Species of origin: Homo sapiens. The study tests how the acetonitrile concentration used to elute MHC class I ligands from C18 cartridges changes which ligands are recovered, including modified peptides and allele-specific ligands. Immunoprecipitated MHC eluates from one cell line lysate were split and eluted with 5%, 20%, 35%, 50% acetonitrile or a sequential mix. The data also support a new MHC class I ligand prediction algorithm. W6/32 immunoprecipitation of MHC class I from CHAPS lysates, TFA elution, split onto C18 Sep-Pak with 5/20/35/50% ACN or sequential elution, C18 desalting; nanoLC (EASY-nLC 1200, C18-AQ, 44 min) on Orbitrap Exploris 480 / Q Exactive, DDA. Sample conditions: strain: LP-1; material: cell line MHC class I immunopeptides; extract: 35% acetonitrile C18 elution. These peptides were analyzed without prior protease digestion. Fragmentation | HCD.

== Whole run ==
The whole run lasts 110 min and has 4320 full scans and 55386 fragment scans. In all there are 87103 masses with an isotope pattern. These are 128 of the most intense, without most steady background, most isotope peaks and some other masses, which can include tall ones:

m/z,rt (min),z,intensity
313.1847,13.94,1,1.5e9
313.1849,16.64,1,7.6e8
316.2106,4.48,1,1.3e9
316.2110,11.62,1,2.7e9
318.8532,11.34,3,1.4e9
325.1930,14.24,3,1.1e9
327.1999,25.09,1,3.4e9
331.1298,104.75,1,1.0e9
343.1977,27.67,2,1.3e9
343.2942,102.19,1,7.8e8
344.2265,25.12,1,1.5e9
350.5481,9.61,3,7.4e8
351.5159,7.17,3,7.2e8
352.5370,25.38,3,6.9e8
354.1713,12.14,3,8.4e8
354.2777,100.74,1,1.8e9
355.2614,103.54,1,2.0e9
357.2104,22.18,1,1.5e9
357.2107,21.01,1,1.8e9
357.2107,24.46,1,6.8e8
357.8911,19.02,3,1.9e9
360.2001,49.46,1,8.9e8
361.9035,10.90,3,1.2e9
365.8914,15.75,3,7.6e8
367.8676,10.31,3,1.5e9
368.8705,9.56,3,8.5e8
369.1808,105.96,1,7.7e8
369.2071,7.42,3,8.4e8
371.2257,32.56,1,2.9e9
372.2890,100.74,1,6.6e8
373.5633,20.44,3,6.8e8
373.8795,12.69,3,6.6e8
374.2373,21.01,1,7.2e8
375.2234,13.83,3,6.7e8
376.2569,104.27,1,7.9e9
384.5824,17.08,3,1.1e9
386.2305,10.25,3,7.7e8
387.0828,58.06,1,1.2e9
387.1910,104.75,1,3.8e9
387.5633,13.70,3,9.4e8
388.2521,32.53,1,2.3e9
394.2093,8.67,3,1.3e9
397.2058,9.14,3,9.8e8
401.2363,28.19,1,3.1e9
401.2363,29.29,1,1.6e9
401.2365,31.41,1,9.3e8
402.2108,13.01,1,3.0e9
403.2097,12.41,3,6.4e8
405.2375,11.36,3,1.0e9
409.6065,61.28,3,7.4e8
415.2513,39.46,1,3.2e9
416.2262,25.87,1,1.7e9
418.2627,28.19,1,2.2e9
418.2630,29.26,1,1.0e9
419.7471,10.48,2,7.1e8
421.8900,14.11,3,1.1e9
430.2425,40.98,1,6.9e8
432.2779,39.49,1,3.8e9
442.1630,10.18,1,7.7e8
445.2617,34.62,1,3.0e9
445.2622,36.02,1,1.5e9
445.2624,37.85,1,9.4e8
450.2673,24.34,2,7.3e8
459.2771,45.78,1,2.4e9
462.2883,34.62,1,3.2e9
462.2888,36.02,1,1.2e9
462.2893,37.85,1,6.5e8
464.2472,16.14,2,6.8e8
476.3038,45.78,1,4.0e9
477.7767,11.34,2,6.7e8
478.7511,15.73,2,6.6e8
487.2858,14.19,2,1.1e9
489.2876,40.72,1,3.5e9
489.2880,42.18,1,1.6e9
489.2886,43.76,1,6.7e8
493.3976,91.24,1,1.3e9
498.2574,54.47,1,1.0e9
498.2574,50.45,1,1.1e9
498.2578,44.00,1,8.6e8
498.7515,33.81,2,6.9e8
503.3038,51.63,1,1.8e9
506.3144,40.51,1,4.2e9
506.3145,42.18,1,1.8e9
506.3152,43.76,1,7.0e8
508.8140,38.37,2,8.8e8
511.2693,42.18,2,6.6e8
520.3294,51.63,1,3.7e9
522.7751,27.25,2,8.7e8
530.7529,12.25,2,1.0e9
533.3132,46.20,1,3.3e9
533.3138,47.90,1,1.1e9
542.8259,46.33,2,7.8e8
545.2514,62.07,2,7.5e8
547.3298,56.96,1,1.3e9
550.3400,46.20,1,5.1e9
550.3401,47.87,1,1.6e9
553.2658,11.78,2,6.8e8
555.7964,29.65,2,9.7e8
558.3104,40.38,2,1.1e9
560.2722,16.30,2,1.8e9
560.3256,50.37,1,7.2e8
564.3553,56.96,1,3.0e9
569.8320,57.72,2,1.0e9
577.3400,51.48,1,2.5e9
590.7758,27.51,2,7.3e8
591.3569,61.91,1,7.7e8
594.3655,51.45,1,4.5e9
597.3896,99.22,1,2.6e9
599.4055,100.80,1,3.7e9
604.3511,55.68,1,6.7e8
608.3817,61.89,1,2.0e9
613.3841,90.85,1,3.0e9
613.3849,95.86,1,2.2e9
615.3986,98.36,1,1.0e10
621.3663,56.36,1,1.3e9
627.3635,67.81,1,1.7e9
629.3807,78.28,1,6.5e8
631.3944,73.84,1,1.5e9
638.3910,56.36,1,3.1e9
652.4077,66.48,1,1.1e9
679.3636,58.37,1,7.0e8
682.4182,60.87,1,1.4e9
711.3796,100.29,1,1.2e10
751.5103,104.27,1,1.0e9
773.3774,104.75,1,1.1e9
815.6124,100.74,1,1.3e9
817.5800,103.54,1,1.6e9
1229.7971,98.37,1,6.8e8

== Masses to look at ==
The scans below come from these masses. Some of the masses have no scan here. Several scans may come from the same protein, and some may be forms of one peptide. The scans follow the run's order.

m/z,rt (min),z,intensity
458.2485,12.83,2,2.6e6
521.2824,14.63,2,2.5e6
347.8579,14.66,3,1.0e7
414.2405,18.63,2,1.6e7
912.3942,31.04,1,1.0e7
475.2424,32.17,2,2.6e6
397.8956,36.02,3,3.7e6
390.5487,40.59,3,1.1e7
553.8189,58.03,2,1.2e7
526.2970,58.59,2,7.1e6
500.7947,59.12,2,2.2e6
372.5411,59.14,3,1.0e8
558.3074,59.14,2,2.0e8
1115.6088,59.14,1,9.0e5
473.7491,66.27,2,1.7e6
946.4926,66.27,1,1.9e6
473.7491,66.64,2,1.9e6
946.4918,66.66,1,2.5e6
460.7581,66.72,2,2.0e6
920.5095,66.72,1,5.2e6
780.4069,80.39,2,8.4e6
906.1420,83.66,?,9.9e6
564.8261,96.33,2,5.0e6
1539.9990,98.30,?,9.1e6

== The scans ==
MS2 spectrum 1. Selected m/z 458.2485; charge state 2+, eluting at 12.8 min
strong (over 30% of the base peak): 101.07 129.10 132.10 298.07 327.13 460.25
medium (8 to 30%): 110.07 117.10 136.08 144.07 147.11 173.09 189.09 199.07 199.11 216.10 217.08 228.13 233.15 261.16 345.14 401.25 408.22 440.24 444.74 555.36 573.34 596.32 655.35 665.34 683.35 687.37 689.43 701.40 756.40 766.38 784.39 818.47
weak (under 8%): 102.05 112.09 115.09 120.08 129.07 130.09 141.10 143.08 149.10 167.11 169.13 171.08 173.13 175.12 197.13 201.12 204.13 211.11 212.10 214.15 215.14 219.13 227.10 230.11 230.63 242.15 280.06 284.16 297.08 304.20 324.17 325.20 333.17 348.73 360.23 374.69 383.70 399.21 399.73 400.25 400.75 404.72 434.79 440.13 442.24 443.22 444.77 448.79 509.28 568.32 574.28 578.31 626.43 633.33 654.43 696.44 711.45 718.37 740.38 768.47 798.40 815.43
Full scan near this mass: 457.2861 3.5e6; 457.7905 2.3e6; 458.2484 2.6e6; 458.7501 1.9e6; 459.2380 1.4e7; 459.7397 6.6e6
Peaks accounted for:
112.09 → imm(R-NH3)
132.10 → y1
141.10 → a2
215.14 → y2-H2O
233.15 → y2
325.20 → b3
333.17 → b7-H2O++
383.70 → b8-H2O++
509.28 → b5
568.32 → a6
578.31 → b6-H2O
596.32 → b6
655.35 → a7
665.34 → b7-H2O
683.35 → b7
756.40 → a8
766.38 → b8-H2O
784.39 → b8
Proposed peptides:
#1 APRPSSSTL (very likely, 90%)
Protein: Mediator of RNA polymerase II transcription subunit 28 (MED28, Q9H204)

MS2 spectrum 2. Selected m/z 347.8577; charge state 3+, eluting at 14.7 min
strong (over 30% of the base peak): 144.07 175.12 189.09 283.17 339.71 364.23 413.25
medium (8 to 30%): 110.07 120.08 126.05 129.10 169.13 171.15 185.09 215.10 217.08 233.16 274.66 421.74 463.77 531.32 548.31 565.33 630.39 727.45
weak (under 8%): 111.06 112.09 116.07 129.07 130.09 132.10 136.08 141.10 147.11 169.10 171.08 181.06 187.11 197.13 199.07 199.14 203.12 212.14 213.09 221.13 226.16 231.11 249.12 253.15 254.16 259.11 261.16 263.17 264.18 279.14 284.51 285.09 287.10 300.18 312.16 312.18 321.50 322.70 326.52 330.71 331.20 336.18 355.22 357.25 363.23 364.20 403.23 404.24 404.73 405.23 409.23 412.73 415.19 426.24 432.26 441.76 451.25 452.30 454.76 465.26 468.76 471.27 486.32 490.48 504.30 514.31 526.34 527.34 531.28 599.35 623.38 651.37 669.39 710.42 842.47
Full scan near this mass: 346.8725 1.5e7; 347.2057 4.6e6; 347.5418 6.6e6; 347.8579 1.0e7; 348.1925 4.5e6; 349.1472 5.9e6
Peaks accounted for:
110.07 → imm(H)
112.09 → imm(R-NH3)
120.08 → imm(F)
175.12 → y1
189.09 → a2
199.07 → b2-H2O
217.08 → b2
221.13 → internal-TF-CO
231.11 → internal-TF-H2O
233.16 → internal-FL-CO
249.12 → internal-TF
254.16 → internal-PR
261.16 → internal-FL
274.66 → y4-NH3++
283.17 → y4++
312.18 → y2
331.20 → y5-NH3++
339.71 → y5++
404.73 → y6-NH3++
405.23 → y6-NH3++ iso1
413.25 → y6++
451.25 → y3-NH3
454.76 → y7-H2O++
463.77 → y7++
504.30 → internal-LPRH
514.31 → internal-FLPR
548.31 → y4-NH3
565.33 → y4
Proposed peptides:
#1 DTFLPRHR (near certain, 98%)
Protein: Helicase SRCAP (SRCAP, Q6ZRS2)

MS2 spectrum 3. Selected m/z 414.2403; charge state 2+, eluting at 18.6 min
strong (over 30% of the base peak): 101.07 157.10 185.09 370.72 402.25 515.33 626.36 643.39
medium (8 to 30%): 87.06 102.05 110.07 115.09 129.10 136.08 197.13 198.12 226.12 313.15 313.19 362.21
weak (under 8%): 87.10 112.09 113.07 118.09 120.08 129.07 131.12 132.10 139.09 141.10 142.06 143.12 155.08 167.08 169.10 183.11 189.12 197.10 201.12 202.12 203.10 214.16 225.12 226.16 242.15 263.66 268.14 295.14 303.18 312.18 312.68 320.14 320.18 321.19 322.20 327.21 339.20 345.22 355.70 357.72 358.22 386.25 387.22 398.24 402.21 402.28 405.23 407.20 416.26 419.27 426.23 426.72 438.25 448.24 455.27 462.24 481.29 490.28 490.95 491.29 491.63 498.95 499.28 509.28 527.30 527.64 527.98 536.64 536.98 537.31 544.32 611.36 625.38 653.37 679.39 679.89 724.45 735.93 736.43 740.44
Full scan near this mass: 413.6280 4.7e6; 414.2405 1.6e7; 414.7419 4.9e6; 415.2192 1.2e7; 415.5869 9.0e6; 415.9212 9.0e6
Peaks accounted for:
101.07 → imm(Q)
112.09 → imm(R-NH3)
118.09 → y1
157.10 → a2
167.08 → b2-H2O
185.09 → b2
189.12 → y2
198.12 → internal-PQ-CO
214.16 → internal-QL-CO
226.12 → internal-PQ
242.15 → internal-QL
295.14 → b3-H2O
313.15 → b3
320.18 → b6++
322.20 → y6++
327.21 → y3-H2O
339.20 → internal-PQL
345.22 → y3
355.70 → b7++
362.21 → y7-NH3++
370.72 → y7++
398.24 → a4
402.25 → y4
405.23 → prec-H2O++
426.23 → b4
455.27 → internal-QLGR
515.33 → y5
626.36 → y6-NH3
643.39 → y6
740.44 → y7
Proposed peptides:
#1 SPQLGRAV (near certain, 99%)
Protein: Mitochondrial cardiolipin hydrolase (PLD6, Q8N2A8)

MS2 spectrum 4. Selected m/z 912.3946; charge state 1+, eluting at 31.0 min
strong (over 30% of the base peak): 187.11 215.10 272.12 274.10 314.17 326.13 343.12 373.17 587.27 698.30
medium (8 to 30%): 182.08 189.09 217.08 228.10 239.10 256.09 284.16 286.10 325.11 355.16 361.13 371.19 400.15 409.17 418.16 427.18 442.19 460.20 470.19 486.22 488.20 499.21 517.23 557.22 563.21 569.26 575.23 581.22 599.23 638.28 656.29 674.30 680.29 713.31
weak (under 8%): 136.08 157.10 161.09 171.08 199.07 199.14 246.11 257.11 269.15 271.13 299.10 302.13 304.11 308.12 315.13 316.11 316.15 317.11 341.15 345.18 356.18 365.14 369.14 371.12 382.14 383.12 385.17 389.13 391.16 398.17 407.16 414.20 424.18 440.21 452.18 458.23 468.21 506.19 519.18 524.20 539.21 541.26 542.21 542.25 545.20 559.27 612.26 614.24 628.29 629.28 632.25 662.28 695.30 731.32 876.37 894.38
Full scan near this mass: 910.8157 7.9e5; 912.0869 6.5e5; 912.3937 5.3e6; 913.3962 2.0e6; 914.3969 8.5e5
Peaks accounted for:
136.08 → imm(Y)
157.10 → internal-VG
161.09 → internal-TS-CO
171.08 → internal-TS-H2O
182.08 → y1
187.11 → a2
189.09 → internal-TS
199.07 → internal-DT-H2O
199.14 → internal-VV
215.10 → b2
217.08 → internal-DT
228.10 → internal-TSG-H2O
239.10 → y2
246.11 → internal-TSG
256.09 → internal-GDT-H2O
272.12 → internal-VGD
274.10 → internal-GDT
286.10 → internal-DTS-H2O
304.11 → internal-DTS
308.12 → y3-H2O
314.17 → b3
326.13 → y3
361.13 → internal-GDTS
371.19 → b4
373.17 → internal-VGDT
409.17 → y4-H2O
427.18 → y4
458.23 → a5
468.21 → b5-H2O
486.22 → b5
524.20 → y5-H2O
542.21 → y5
559.27 → a6
569.26 → b6-H2O
581.22 → y6-H2O
587.27 → b6
599.23 → y6
656.29 → b7-H2O
674.30 → b7
680.29 → y7-H2O
698.30 → y7
713.31 → b8-H2O
731.32 → b8
894.38 → prec-H2O
Proposed peptides:
#1 DVVGDTSGY (near certain, 99%)
Protein: Annexin A5 (ANXA5, P08758)

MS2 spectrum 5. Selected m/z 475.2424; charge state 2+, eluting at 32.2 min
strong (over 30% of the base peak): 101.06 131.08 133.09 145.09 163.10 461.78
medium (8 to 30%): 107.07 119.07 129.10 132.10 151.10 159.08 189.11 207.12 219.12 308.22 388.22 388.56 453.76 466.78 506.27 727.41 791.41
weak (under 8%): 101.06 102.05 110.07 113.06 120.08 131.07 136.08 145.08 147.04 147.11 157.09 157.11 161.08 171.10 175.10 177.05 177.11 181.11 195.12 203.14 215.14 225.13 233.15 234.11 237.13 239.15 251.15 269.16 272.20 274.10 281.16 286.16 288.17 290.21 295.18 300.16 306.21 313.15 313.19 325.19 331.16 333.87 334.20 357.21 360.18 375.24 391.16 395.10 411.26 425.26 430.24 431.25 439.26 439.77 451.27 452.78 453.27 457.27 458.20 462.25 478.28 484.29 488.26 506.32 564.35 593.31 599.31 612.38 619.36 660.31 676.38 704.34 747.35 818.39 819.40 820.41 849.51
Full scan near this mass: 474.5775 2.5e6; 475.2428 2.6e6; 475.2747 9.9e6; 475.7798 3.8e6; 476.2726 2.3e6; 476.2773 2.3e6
Peaks accounted for:
131.08 → a2
132.10 → y1
159.08 → b2
203.14 → y2
274.10 → b3
612.38 → y6-CH4SO
619.36 → y5
676.38 → y6
727.41 → y7-CH4SO
747.35 → b7
791.41 → y7
818.39 → b8
Proposed peptides:
#1 SADGM[Oxidation]RLAL (very likely, 90%)
Protein: Leucine--tRNA ligase, cytoplasmic (LARS1, Q9P2J5)

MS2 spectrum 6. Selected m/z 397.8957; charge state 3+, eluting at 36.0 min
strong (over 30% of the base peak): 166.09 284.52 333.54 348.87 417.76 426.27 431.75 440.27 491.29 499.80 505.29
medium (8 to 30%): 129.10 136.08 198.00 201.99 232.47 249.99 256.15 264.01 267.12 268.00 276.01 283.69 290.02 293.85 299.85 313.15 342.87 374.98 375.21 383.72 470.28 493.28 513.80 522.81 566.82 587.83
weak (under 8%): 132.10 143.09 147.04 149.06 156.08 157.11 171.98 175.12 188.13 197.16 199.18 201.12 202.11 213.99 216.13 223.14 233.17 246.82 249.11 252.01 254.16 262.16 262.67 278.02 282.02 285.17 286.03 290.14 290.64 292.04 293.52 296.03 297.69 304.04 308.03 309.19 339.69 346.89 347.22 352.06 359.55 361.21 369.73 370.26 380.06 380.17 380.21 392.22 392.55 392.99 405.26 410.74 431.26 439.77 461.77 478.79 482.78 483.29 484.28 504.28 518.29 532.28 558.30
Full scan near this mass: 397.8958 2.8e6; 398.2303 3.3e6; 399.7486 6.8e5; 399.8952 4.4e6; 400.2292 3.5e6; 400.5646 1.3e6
Peaks accounted for:
166.09 → y1
254.16 → b2
283.69 → b4++
313.15 → y2
339.69 → b5-NH3++
375.21 → b6-NH3++
383.72 → b6++
392.22 → prec-NH3+++
431.26 → b7-H2O++
431.75 → b7-NH3++
440.27 → b7++
505.29 → b8-NH3++
513.80 → b8++
518.29 → y8++
Proposed peptides:
#1 RPRREALFF (near certain, 99%)
Protein: Mitochondrial cardiolipin hydrolase (PLD6, Q8N2A8)

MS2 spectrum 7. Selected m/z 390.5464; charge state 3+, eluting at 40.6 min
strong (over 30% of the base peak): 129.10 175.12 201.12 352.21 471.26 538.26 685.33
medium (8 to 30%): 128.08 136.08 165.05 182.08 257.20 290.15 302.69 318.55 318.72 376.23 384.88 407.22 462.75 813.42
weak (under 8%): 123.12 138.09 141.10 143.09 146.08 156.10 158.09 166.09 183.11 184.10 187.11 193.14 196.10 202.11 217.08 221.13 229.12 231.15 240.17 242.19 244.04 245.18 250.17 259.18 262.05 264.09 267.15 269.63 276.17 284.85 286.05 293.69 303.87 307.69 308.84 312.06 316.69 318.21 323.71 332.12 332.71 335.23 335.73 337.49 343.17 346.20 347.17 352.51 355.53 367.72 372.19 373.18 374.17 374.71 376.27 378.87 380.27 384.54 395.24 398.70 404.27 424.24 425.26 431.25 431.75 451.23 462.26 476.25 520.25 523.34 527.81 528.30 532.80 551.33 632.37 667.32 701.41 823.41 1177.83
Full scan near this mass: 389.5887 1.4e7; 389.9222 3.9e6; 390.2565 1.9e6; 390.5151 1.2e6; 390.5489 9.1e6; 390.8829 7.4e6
Peaks accounted for:
158.09 → y1-NH3
175.12 → y1
196.10 → y3++
201.12 → a2
217.08 → internal-TD
229.12 → b2
242.19 → internal-LK
257.20 → internal-KK
269.63 → y4++
276.17 → internal-KF
290.15 → y2
307.69 → b5-H2O++
316.69 → b5++
343.17 → y5++
352.21 → y8+++
373.18 → y3-H2O
374.17 → y3-NH3
384.54 → prec-H2O+++
384.88 → prec-NH3+++
398.70 → y6-NH3++
404.27 → internal-KKF
407.22 → y6++
462.26 → y7-H2O++
462.75 → y7-NH3++
471.26 → y7++
520.25 → y4-H2O
527.81 → y8++
538.26 → y4
551.33 → internal-KKFF
632.37 → b5
667.32 → y5-H2O
685.33 → y5
813.42 → y6
Proposed peptides:
#1 DLKKFFTDR (very likely, 90%)
Protein: Calmegin (CLGN, O14967)

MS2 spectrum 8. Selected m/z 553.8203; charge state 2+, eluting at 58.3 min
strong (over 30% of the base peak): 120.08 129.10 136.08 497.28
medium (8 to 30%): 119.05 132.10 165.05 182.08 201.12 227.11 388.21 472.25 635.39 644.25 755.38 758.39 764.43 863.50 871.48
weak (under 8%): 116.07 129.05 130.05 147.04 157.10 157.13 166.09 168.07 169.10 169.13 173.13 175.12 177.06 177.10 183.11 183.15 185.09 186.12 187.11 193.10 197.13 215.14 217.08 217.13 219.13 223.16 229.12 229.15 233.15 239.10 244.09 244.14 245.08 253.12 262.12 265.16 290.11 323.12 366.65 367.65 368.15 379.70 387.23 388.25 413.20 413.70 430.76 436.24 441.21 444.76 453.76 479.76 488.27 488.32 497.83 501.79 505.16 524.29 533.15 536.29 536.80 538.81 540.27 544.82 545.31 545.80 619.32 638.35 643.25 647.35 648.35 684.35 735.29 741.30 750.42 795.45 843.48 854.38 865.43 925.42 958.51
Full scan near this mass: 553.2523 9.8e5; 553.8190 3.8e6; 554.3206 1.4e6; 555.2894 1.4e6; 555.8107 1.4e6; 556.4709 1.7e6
Peaks accounted for:
120.08 → imm(F)
132.10 → y1
201.12 → y2-H2O
219.13 → y2
227.11 → b2-NH3
244.14 → b2
379.70 → b6-NH3++
388.21 → b6++
436.24 → b7-NH3++
444.76 → b7++
472.25 → b4
479.76 → b8-NH3++
488.27 → b8++
488.32 → y4
501.79 → y8-NH3++
544.82 → prec-H2O++
545.31 → prec-NH3++
619.32 → b5
635.39 → y5
758.39 → b6-NH3
764.43 → y6
863.50 → y7
871.48 → b7-NH3
958.51 → b8-NH3
Proposed peptides:
#1 SRVEFRLSL (near certain, 99%)
Protein: 5-taurinomethyluridine-[tRNA] synthase subunit MTO1, mitochondrial (MTO1, Q9Y2Z2)

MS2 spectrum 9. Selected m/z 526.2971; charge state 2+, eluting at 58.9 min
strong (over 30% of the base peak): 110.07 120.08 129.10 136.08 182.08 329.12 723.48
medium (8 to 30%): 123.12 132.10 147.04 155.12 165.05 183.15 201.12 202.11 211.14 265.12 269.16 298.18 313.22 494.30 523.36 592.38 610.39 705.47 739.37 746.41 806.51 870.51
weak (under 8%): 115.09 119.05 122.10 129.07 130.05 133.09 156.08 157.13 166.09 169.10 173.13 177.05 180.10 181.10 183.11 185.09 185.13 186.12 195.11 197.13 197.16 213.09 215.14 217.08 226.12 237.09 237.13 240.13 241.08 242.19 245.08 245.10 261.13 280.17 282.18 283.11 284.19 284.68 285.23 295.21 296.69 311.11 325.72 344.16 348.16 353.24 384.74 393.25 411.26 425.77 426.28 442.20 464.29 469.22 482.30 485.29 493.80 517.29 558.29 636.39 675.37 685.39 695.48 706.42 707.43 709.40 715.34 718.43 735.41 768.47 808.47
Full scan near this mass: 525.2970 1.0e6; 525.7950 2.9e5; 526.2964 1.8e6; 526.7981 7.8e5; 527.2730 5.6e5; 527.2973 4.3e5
Peaks accounted for:
136.08 → imm(Y)
182.08 → y1
197.13 → b4-NH3++
242.19 → b2
265.12 → y2-CH4SO
280.17 → internal-PIS-H2O
282.18 → internal-LAP
285.23 → a3
295.21 → b3-H2O
296.69 → b6-H2O++
298.18 → internal-PIS
311.11 → y2-H2O
313.22 → b3
329.12 → y2
348.16 → internal-SIM[Oxidation]
353.24 → b7-H2O++
393.25 → b4-NH3
411.26 → internal-PISI
442.20 → y3
494.30 → prec-CH4SO++
517.29 → prec-H2O++
523.36 → b5
558.29 → internal-PISIM[Oxidation]
592.38 → b6-H2O
610.39 → b6
675.37 → y6-CH4SO
695.48 → a7
705.47 → b7-H2O
723.48 → b7
739.37 → y6
746.41 → y7-CH4SO
806.51 → b8-CH4SO
870.51 → b8
Proposed peptides:
#1 KLAPISIM[Oxidation]Y (near certain, 99%)
Protein: NADH-ubiquinone oxidoreductase chain 2 (MT-ND2, P03891)

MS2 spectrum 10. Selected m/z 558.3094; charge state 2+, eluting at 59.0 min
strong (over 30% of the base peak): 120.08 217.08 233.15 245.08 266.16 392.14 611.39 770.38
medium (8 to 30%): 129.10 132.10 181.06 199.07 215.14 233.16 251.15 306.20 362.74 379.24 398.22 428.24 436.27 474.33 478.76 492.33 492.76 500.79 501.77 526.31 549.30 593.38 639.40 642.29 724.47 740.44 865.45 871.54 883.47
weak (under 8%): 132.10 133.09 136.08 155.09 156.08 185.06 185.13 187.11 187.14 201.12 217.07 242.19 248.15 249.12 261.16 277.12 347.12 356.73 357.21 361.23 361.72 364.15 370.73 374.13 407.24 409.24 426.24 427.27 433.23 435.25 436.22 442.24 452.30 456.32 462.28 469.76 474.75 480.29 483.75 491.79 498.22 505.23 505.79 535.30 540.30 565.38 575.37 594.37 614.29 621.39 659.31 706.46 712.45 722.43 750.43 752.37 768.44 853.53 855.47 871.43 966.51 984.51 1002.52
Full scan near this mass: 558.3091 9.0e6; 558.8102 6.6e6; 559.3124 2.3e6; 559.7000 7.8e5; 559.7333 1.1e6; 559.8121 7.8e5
Peaks accounted for:
120.08 → imm(F)
132.10 → y1
215.14 → y2-H2O
217.08 → a2
233.15 → y2
233.16 → internal-FI-CO
242.19 → internal-KI
245.08 → b2
249.12 → internal-EF-CO
251.15 → internal-IH
261.16 → internal-FI
266.16 → internal-HK
277.12 → internal-EF
306.20 → y5++
362.74 → y6++
364.15 → a3
374.13 → b3-H2O
379.24 → internal-IHK
392.14 → b3
398.22 → internal-FIH
427.27 → y7-H2O++
433.23 → b7-H2O++
436.27 → y7++
442.24 → b7++
456.32 → y4-H2O
474.33 → y4
480.29 → internal-HKIT
483.75 → b8-H2O++
491.79 → y8-H2O++
492.33 → internal-IHKI
492.76 → b8++
500.79 → y8++
505.23 → b4
526.31 → internal-FIHK
549.30 → prec-H2O++
593.38 → y5-H2O
611.39 → y5
614.29 → a5
642.29 → b5
706.46 → y6-H2O
724.47 → y6
752.37 → b6-H2O
770.38 → b6
853.53 → y7-H2O
855.47 → a7
865.45 → b7-H2O
871.54 → y7
883.47 → b7
966.51 → b8-H2O
984.51 → b8
Proposed peptides:
#1 DEFIHKITL (near certain, 99%)
Protein: Calmodulin-like protein 4 (CALML4, Q96GE6)

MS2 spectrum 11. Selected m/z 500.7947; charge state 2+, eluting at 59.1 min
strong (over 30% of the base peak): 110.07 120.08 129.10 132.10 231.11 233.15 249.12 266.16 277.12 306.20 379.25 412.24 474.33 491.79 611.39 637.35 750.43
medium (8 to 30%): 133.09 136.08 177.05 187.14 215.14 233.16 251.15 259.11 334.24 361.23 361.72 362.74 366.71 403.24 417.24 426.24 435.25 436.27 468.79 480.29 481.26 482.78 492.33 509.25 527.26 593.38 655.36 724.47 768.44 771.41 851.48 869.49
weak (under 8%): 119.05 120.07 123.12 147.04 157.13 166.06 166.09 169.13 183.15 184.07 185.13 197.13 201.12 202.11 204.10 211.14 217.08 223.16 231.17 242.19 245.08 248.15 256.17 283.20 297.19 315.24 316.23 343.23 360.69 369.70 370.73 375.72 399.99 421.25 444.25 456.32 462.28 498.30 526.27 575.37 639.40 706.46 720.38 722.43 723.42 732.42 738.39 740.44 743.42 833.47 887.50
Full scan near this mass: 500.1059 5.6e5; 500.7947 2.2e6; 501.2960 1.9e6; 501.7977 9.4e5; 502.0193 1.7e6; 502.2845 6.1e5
Against scan 10, the neutral mass is about 115.03 Da lighter. Shared peaks include that scan's y1, y2, y4, y5, y5++, y6, y6++ and y7++. Moved by the same mass: that scan's b3 to 277.12 (b2 here), b5 to 527.26 (b4 here), b6 to 655.36 (b5 here), b7 to 768.44 (b6 here), b8 to 869.49 (b7 here).
Peaks accounted for:
110.07 → imm(H)
120.08 → imm(F)
132.10 → y1
215.14 → y2-H2O
223.16 → internal-IH-CO
233.15 → y2
242.19 → internal-KI
249.12 → a2
251.15 → internal-IH
259.11 → b2-H2O
266.16 → internal-HK
277.12 → b2
297.19 → y5-H2O++
306.20 → y5++
343.23 → internal-KIT
362.74 → y6++
375.72 → b6-H2O++
379.25 → internal-IHK
426.24 → b7-H2O++
435.25 → b7++
436.27 → y7++
456.32 → y4-H2O
474.33 → y4
480.29 → internal-HKIT
491.79 → prec-H2O++
492.33 → internal-IHKI
509.25 → b4-H2O
527.26 → b4
593.38 → y5-H2O
611.39 → y5
637.35 → b5-H2O
655.36 → b5
706.46 → y6-H2O
724.47 → y6
740.44 → a6
750.43 → b6-H2O
768.44 → b6
851.48 → b7-H2O
869.49 → b7
Proposed peptides:
#1 EFIHKITL (near certain, 99%)
Protein: Calmodulin-like protein 4 (CALML4, Q96GE6)

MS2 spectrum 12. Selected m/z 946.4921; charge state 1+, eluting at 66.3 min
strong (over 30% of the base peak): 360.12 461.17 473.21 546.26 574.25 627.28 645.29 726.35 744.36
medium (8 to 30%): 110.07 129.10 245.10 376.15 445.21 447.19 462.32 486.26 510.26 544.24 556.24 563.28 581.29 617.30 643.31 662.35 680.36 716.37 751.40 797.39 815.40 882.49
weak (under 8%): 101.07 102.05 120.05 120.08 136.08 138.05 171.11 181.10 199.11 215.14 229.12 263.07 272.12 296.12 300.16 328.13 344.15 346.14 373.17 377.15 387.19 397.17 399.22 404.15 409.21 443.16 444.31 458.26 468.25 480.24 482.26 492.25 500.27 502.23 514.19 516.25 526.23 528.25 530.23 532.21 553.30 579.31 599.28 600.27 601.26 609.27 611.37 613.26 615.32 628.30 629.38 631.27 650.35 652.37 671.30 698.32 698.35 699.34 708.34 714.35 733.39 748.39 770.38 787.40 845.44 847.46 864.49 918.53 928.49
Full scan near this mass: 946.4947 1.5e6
Peaks accounted for:
171.11 → a2
199.11 → b2
229.12 → internal-DL
245.10 → internal-PM[Oxidation]
263.07 → internal-M[Oxidation]D
300.16 → internal-DLA
346.14 → b3
360.12 → internal-PM[Oxidation]D
376.15 → internal-M[Oxidation]DL
397.17 → b4-CH4SO
399.22 → internal-DLAV
443.16 → b4-H2O
447.19 → internal-M[Oxidation]DLA
461.17 → b4
473.21 → internal-PM[Oxidation]DL
510.26 → b5-CH4SO
544.24 → internal-PM[Oxidation]DLA
546.26 → a5
556.24 → b5-H2O
574.25 → b5
581.29 → b6-CH4SO
617.30 → a6
627.28 → b6-H2O
643.31 → internal-PM[Oxidation]DLAV
645.29 → b6
680.36 → b7-CH4SO
716.37 → a7
726.35 → b7-H2O
744.36 → b7
748.39 → y7
751.40 → b8-CH4SO
787.40 → a8
797.39 → b8-H2O
815.40 → b8
845.44 → y8
882.49 → prec-CH4SO
928.49 → prec-H2O
Proposed peptides:
#1 TPM[Oxidation]DLAVAL (near certain, 99%)
Protein: DNA-binding protein RFXANK (RFXANK, O14593)

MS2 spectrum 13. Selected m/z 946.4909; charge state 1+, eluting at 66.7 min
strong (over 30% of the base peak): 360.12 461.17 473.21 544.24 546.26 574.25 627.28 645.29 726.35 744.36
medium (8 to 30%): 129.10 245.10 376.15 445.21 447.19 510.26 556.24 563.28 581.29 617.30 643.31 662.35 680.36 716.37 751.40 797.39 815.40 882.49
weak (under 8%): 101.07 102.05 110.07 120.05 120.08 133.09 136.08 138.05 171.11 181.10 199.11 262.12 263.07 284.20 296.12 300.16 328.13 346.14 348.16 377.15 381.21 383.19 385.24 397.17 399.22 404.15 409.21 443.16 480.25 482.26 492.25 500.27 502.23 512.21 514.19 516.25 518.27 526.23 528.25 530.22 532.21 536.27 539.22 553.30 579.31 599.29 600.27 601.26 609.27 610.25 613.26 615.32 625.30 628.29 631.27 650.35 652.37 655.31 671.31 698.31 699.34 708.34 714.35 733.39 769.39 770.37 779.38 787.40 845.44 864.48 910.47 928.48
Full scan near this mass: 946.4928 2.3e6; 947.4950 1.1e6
The same precursor as scan 12 and at about the same time. The peaks in common include that scan's b2, b3, b4, b5, b6, b7, b8 and y8.
Peaks accounted for:
171.11 → a2
199.11 → b2
245.10 → internal-PM[Oxidation]
263.07 → internal-M[Oxidation]D
284.20 → y3-H2O
300.16 → internal-DLA
346.14 → b3
360.12 → internal-PM[Oxidation]D
376.15 → internal-M[Oxidation]DL
397.17 → b4-CH4SO
399.22 → internal-DLAV
443.16 → b4-H2O
447.19 → internal-M[Oxidation]DLA
461.17 → b4
473.21 → internal-PM[Oxidation]DL
510.26 → b5-CH4SO
544.24 → internal-PM[Oxidation]DLA
546.26 → a5
556.24 → b5-H2O
574.25 → b5
581.29 → b6-CH4SO
617.30 → a6
627.28 → b6-H2O
643.31 → internal-PM[Oxidation]DLAV
645.29 → b6
680.36 → b7-CH4SO
716.37 → a7
726.35 → b7-H2O
744.36 → b7
751.40 → b8-CH4SO
787.40 → a8
797.39 → b8-H2O
815.40 → b8
845.44 → y8
882.49 → prec-CH4SO
928.48 → prec-H2O
Proposed peptides:
#1 TPM[Oxidation]DLAVAL (near certain, 99%)
Protein: DNA-binding protein RFXANK (RFXANK, O14593)

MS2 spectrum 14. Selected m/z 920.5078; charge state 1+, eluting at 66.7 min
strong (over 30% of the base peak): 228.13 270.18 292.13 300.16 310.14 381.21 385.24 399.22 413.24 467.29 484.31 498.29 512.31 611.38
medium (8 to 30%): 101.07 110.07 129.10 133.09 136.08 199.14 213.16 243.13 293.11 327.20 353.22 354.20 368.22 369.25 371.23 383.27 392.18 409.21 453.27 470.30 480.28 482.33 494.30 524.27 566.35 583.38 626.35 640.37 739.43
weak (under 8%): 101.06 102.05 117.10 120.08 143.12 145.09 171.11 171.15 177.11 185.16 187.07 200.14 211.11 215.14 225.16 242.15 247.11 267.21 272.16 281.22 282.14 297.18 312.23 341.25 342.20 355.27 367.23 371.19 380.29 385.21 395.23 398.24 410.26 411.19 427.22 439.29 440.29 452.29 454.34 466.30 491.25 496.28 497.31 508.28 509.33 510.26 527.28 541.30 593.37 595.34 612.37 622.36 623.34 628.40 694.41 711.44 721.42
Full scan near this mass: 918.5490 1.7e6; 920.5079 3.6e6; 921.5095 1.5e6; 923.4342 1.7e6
Peaks accounted for:
101.07 → imm(Q)
102.05 → imm(E)
136.08 → imm(Y)
215.14 → a2
243.13 → b2
270.18 → internal-GLV
272.16 → a3
292.13 → y2-H2O
300.16 → b3
310.14 → y2
312.23 → internal-LVV
327.20 → internal-VVQ
369.25 → internal-GLVV
385.24 → a4
395.23 → b4-H2O
399.22 → internal-EGLV
409.21 → y3
413.24 → b4
440.29 → internal-LVVQ
484.31 → a5
491.25 → y4-NH3
494.30 → b5-H2O
508.28 → y4
512.31 → b5
583.38 → a6
593.37 → b6-H2O
611.38 → b6
711.44 → a7
721.42 → b7-H2O
739.43 → b7
Proposed peptides:
#1 LEGLVVQY (near certain, 99%)
Protein: DNA-directed RNA polymerase I subunit RPA1 (POLR1A, O95602)

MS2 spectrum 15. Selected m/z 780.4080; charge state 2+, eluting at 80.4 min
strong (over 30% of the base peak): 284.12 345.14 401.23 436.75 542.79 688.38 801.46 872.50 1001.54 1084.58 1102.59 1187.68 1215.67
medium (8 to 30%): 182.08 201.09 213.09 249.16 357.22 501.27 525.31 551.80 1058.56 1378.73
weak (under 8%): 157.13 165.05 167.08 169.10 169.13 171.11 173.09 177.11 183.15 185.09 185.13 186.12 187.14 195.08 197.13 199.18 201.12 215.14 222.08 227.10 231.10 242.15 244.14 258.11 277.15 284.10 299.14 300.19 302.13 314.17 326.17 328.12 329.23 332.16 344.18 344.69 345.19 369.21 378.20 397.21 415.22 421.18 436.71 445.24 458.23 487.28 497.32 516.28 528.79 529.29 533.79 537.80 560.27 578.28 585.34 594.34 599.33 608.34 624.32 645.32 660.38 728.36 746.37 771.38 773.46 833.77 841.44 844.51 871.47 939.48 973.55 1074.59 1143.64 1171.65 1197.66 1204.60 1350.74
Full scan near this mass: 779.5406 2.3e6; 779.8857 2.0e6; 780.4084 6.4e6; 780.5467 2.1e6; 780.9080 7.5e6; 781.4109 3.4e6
Peaks accounted for:
157.13 → internal-LA-CO
169.10 → internal-PA
173.09 → internal-AE-CO
182.08 → y1
185.13 → internal-LA
187.14 → internal-TL-CO
197.13 → internal-TL-H2O
201.09 → internal-AE
201.12 → internal-SI
213.09 → internal-ET-H2O
215.14 → internal-TL
231.10 → internal-ET
244.14 → b2
249.16 → internal-YL-CO
277.15 → internal-YL
284.12 → internal-AET-H2O
302.13 → internal-AET
314.17 → internal-LAE
326.17 → internal-ETL-H2O
329.23 → a3
332.16 → internal-PAY
344.18 → internal-ETL
344.69 → b6++
345.14 → y2
357.22 → b3
369.21 → internal-SIPA
378.20 → internal-TLY
401.23 → b7++
415.22 → internal-LAET
436.75 → b8++
445.24 → internal-IPAY
458.23 → y3
497.32 → a5
501.27 → b9++
516.28 → internal-PAYLA
525.31 → b5
542.79 → b10-H2O++
551.80 → b10++
599.33 → b11-H2O++
608.34 → b11++
645.32 → internal-PAYLAE
660.38 → a6
688.38 → b6
773.46 → a7
801.46 → b7
844.51 → a8
872.50 → b8
973.55 → a9
1001.54 → b9
1074.59 → a10
1084.58 → b10-H2O
1102.59 → b10
1187.68 → a11
1197.66 → b11-H2O
1215.67 → b11
1350.74 → a12
1378.73 → b12
Proposed peptides:
#1 RSIPAYLAETLYY (near certain, 99%)
Protein: Annexin A5 (ANXA5, P08758)

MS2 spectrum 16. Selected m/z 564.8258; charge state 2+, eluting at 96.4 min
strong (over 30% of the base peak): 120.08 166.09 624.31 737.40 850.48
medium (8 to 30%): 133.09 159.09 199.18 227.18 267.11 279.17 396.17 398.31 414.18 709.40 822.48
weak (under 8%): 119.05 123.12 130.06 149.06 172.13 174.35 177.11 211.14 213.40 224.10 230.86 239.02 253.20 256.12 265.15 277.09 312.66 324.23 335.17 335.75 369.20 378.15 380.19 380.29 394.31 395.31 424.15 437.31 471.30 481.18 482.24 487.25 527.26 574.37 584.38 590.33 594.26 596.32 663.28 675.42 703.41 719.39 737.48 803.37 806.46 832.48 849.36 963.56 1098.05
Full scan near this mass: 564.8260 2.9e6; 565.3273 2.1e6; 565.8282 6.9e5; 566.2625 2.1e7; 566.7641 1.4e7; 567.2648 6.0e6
Peaks accounted for:
120.08 → imm(F)
166.09 → y1
199.18 → internal-LI-CO
211.14 → internal-PL
227.18 → internal-LI
256.12 → b4++
267.11 → b2
279.17 → y2
312.66 → b5++
324.23 → internal-PLI
369.20 → b6++
396.17 → b3-H2O
414.18 → b3
437.31 → internal-PLIL
471.30 → internal-FPLI
487.25 → internal-EFPL
596.32 → a5
624.31 → b5
709.40 → a6
719.39 → b6-H2O
737.40 → b6
822.48 → a7
832.48 → b7-H2O
850.48 → b7
963.56 → b8
Proposed peptides:
#1 HEFPLILIF (near certain, 99%)
Protein: Origin recognition complex subunit 3 (ORC3, Q9UBD5)

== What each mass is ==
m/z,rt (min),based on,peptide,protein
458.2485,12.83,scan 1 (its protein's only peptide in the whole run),APRPSSSTL,MED28 (rests on one peptide)
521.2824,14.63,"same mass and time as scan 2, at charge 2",DTFLPRHR,SRCAP
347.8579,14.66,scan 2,DTFLPRHR,SRCAP
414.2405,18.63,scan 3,SPQLGRAV,PLD6
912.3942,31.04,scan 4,DVVGDTSGY,ANXA5
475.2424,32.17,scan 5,SADGM[Oxidation]RLAL,LARS1
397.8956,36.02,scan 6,RPRREALFF,PLD6
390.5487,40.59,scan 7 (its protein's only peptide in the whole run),DLKKFFTDR,CLGN (rests on one peptide)
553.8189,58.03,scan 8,SRVEFRLSL,MTO1
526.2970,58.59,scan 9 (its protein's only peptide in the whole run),KLAPISIM[Oxidation]Y,MT-ND2 (rests on one peptide)
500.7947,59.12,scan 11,EFIHKITL,CALML4
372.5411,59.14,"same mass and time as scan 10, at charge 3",DEFIHKITL,CALML4
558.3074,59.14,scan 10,DEFIHKITL,CALML4
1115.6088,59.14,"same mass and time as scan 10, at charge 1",DEFIHKITL,CALML4
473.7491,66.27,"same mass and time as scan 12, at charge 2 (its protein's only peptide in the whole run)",TPM[Oxidation]DLAVAL,RFXANK (rests on one peptide)
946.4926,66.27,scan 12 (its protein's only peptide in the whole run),TPM[Oxidation]DLAVAL,RFXANK (rests on one peptide)
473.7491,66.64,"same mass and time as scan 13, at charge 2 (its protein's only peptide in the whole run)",TPM[Oxidation]DLAVAL,RFXANK (rests on one peptide)
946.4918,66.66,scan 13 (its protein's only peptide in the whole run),TPM[Oxidation]DLAVAL,RFXANK (rests on one peptide)
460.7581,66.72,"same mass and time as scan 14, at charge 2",LEGLVVQY,POLR1A
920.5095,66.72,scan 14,LEGLVVQY,POLR1A
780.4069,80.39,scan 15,RSIPAYLAETLYY,ANXA5
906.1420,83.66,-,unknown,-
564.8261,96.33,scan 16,HEFPLILIF,ORC3
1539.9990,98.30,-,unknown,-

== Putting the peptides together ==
- Scans 3 and 6: 2 peptides of Mitochondrial cardiolipin hydrolase (PLD6, Q8N2A8). These scans cover residues 36-44 and 103-110 of its 252 residues.
- Scans 4 and 15: 2 peptides of Annexin A5 (ANXA5, P08758). These scans cover residues 140-148 and 245-257 of its 320 residues.
- Scans 10 and 11: 2 peptides of Calmodulin-like protein 4 (CALML4, Q96GE6). These scans cover residues 183-191 of its 196 residues.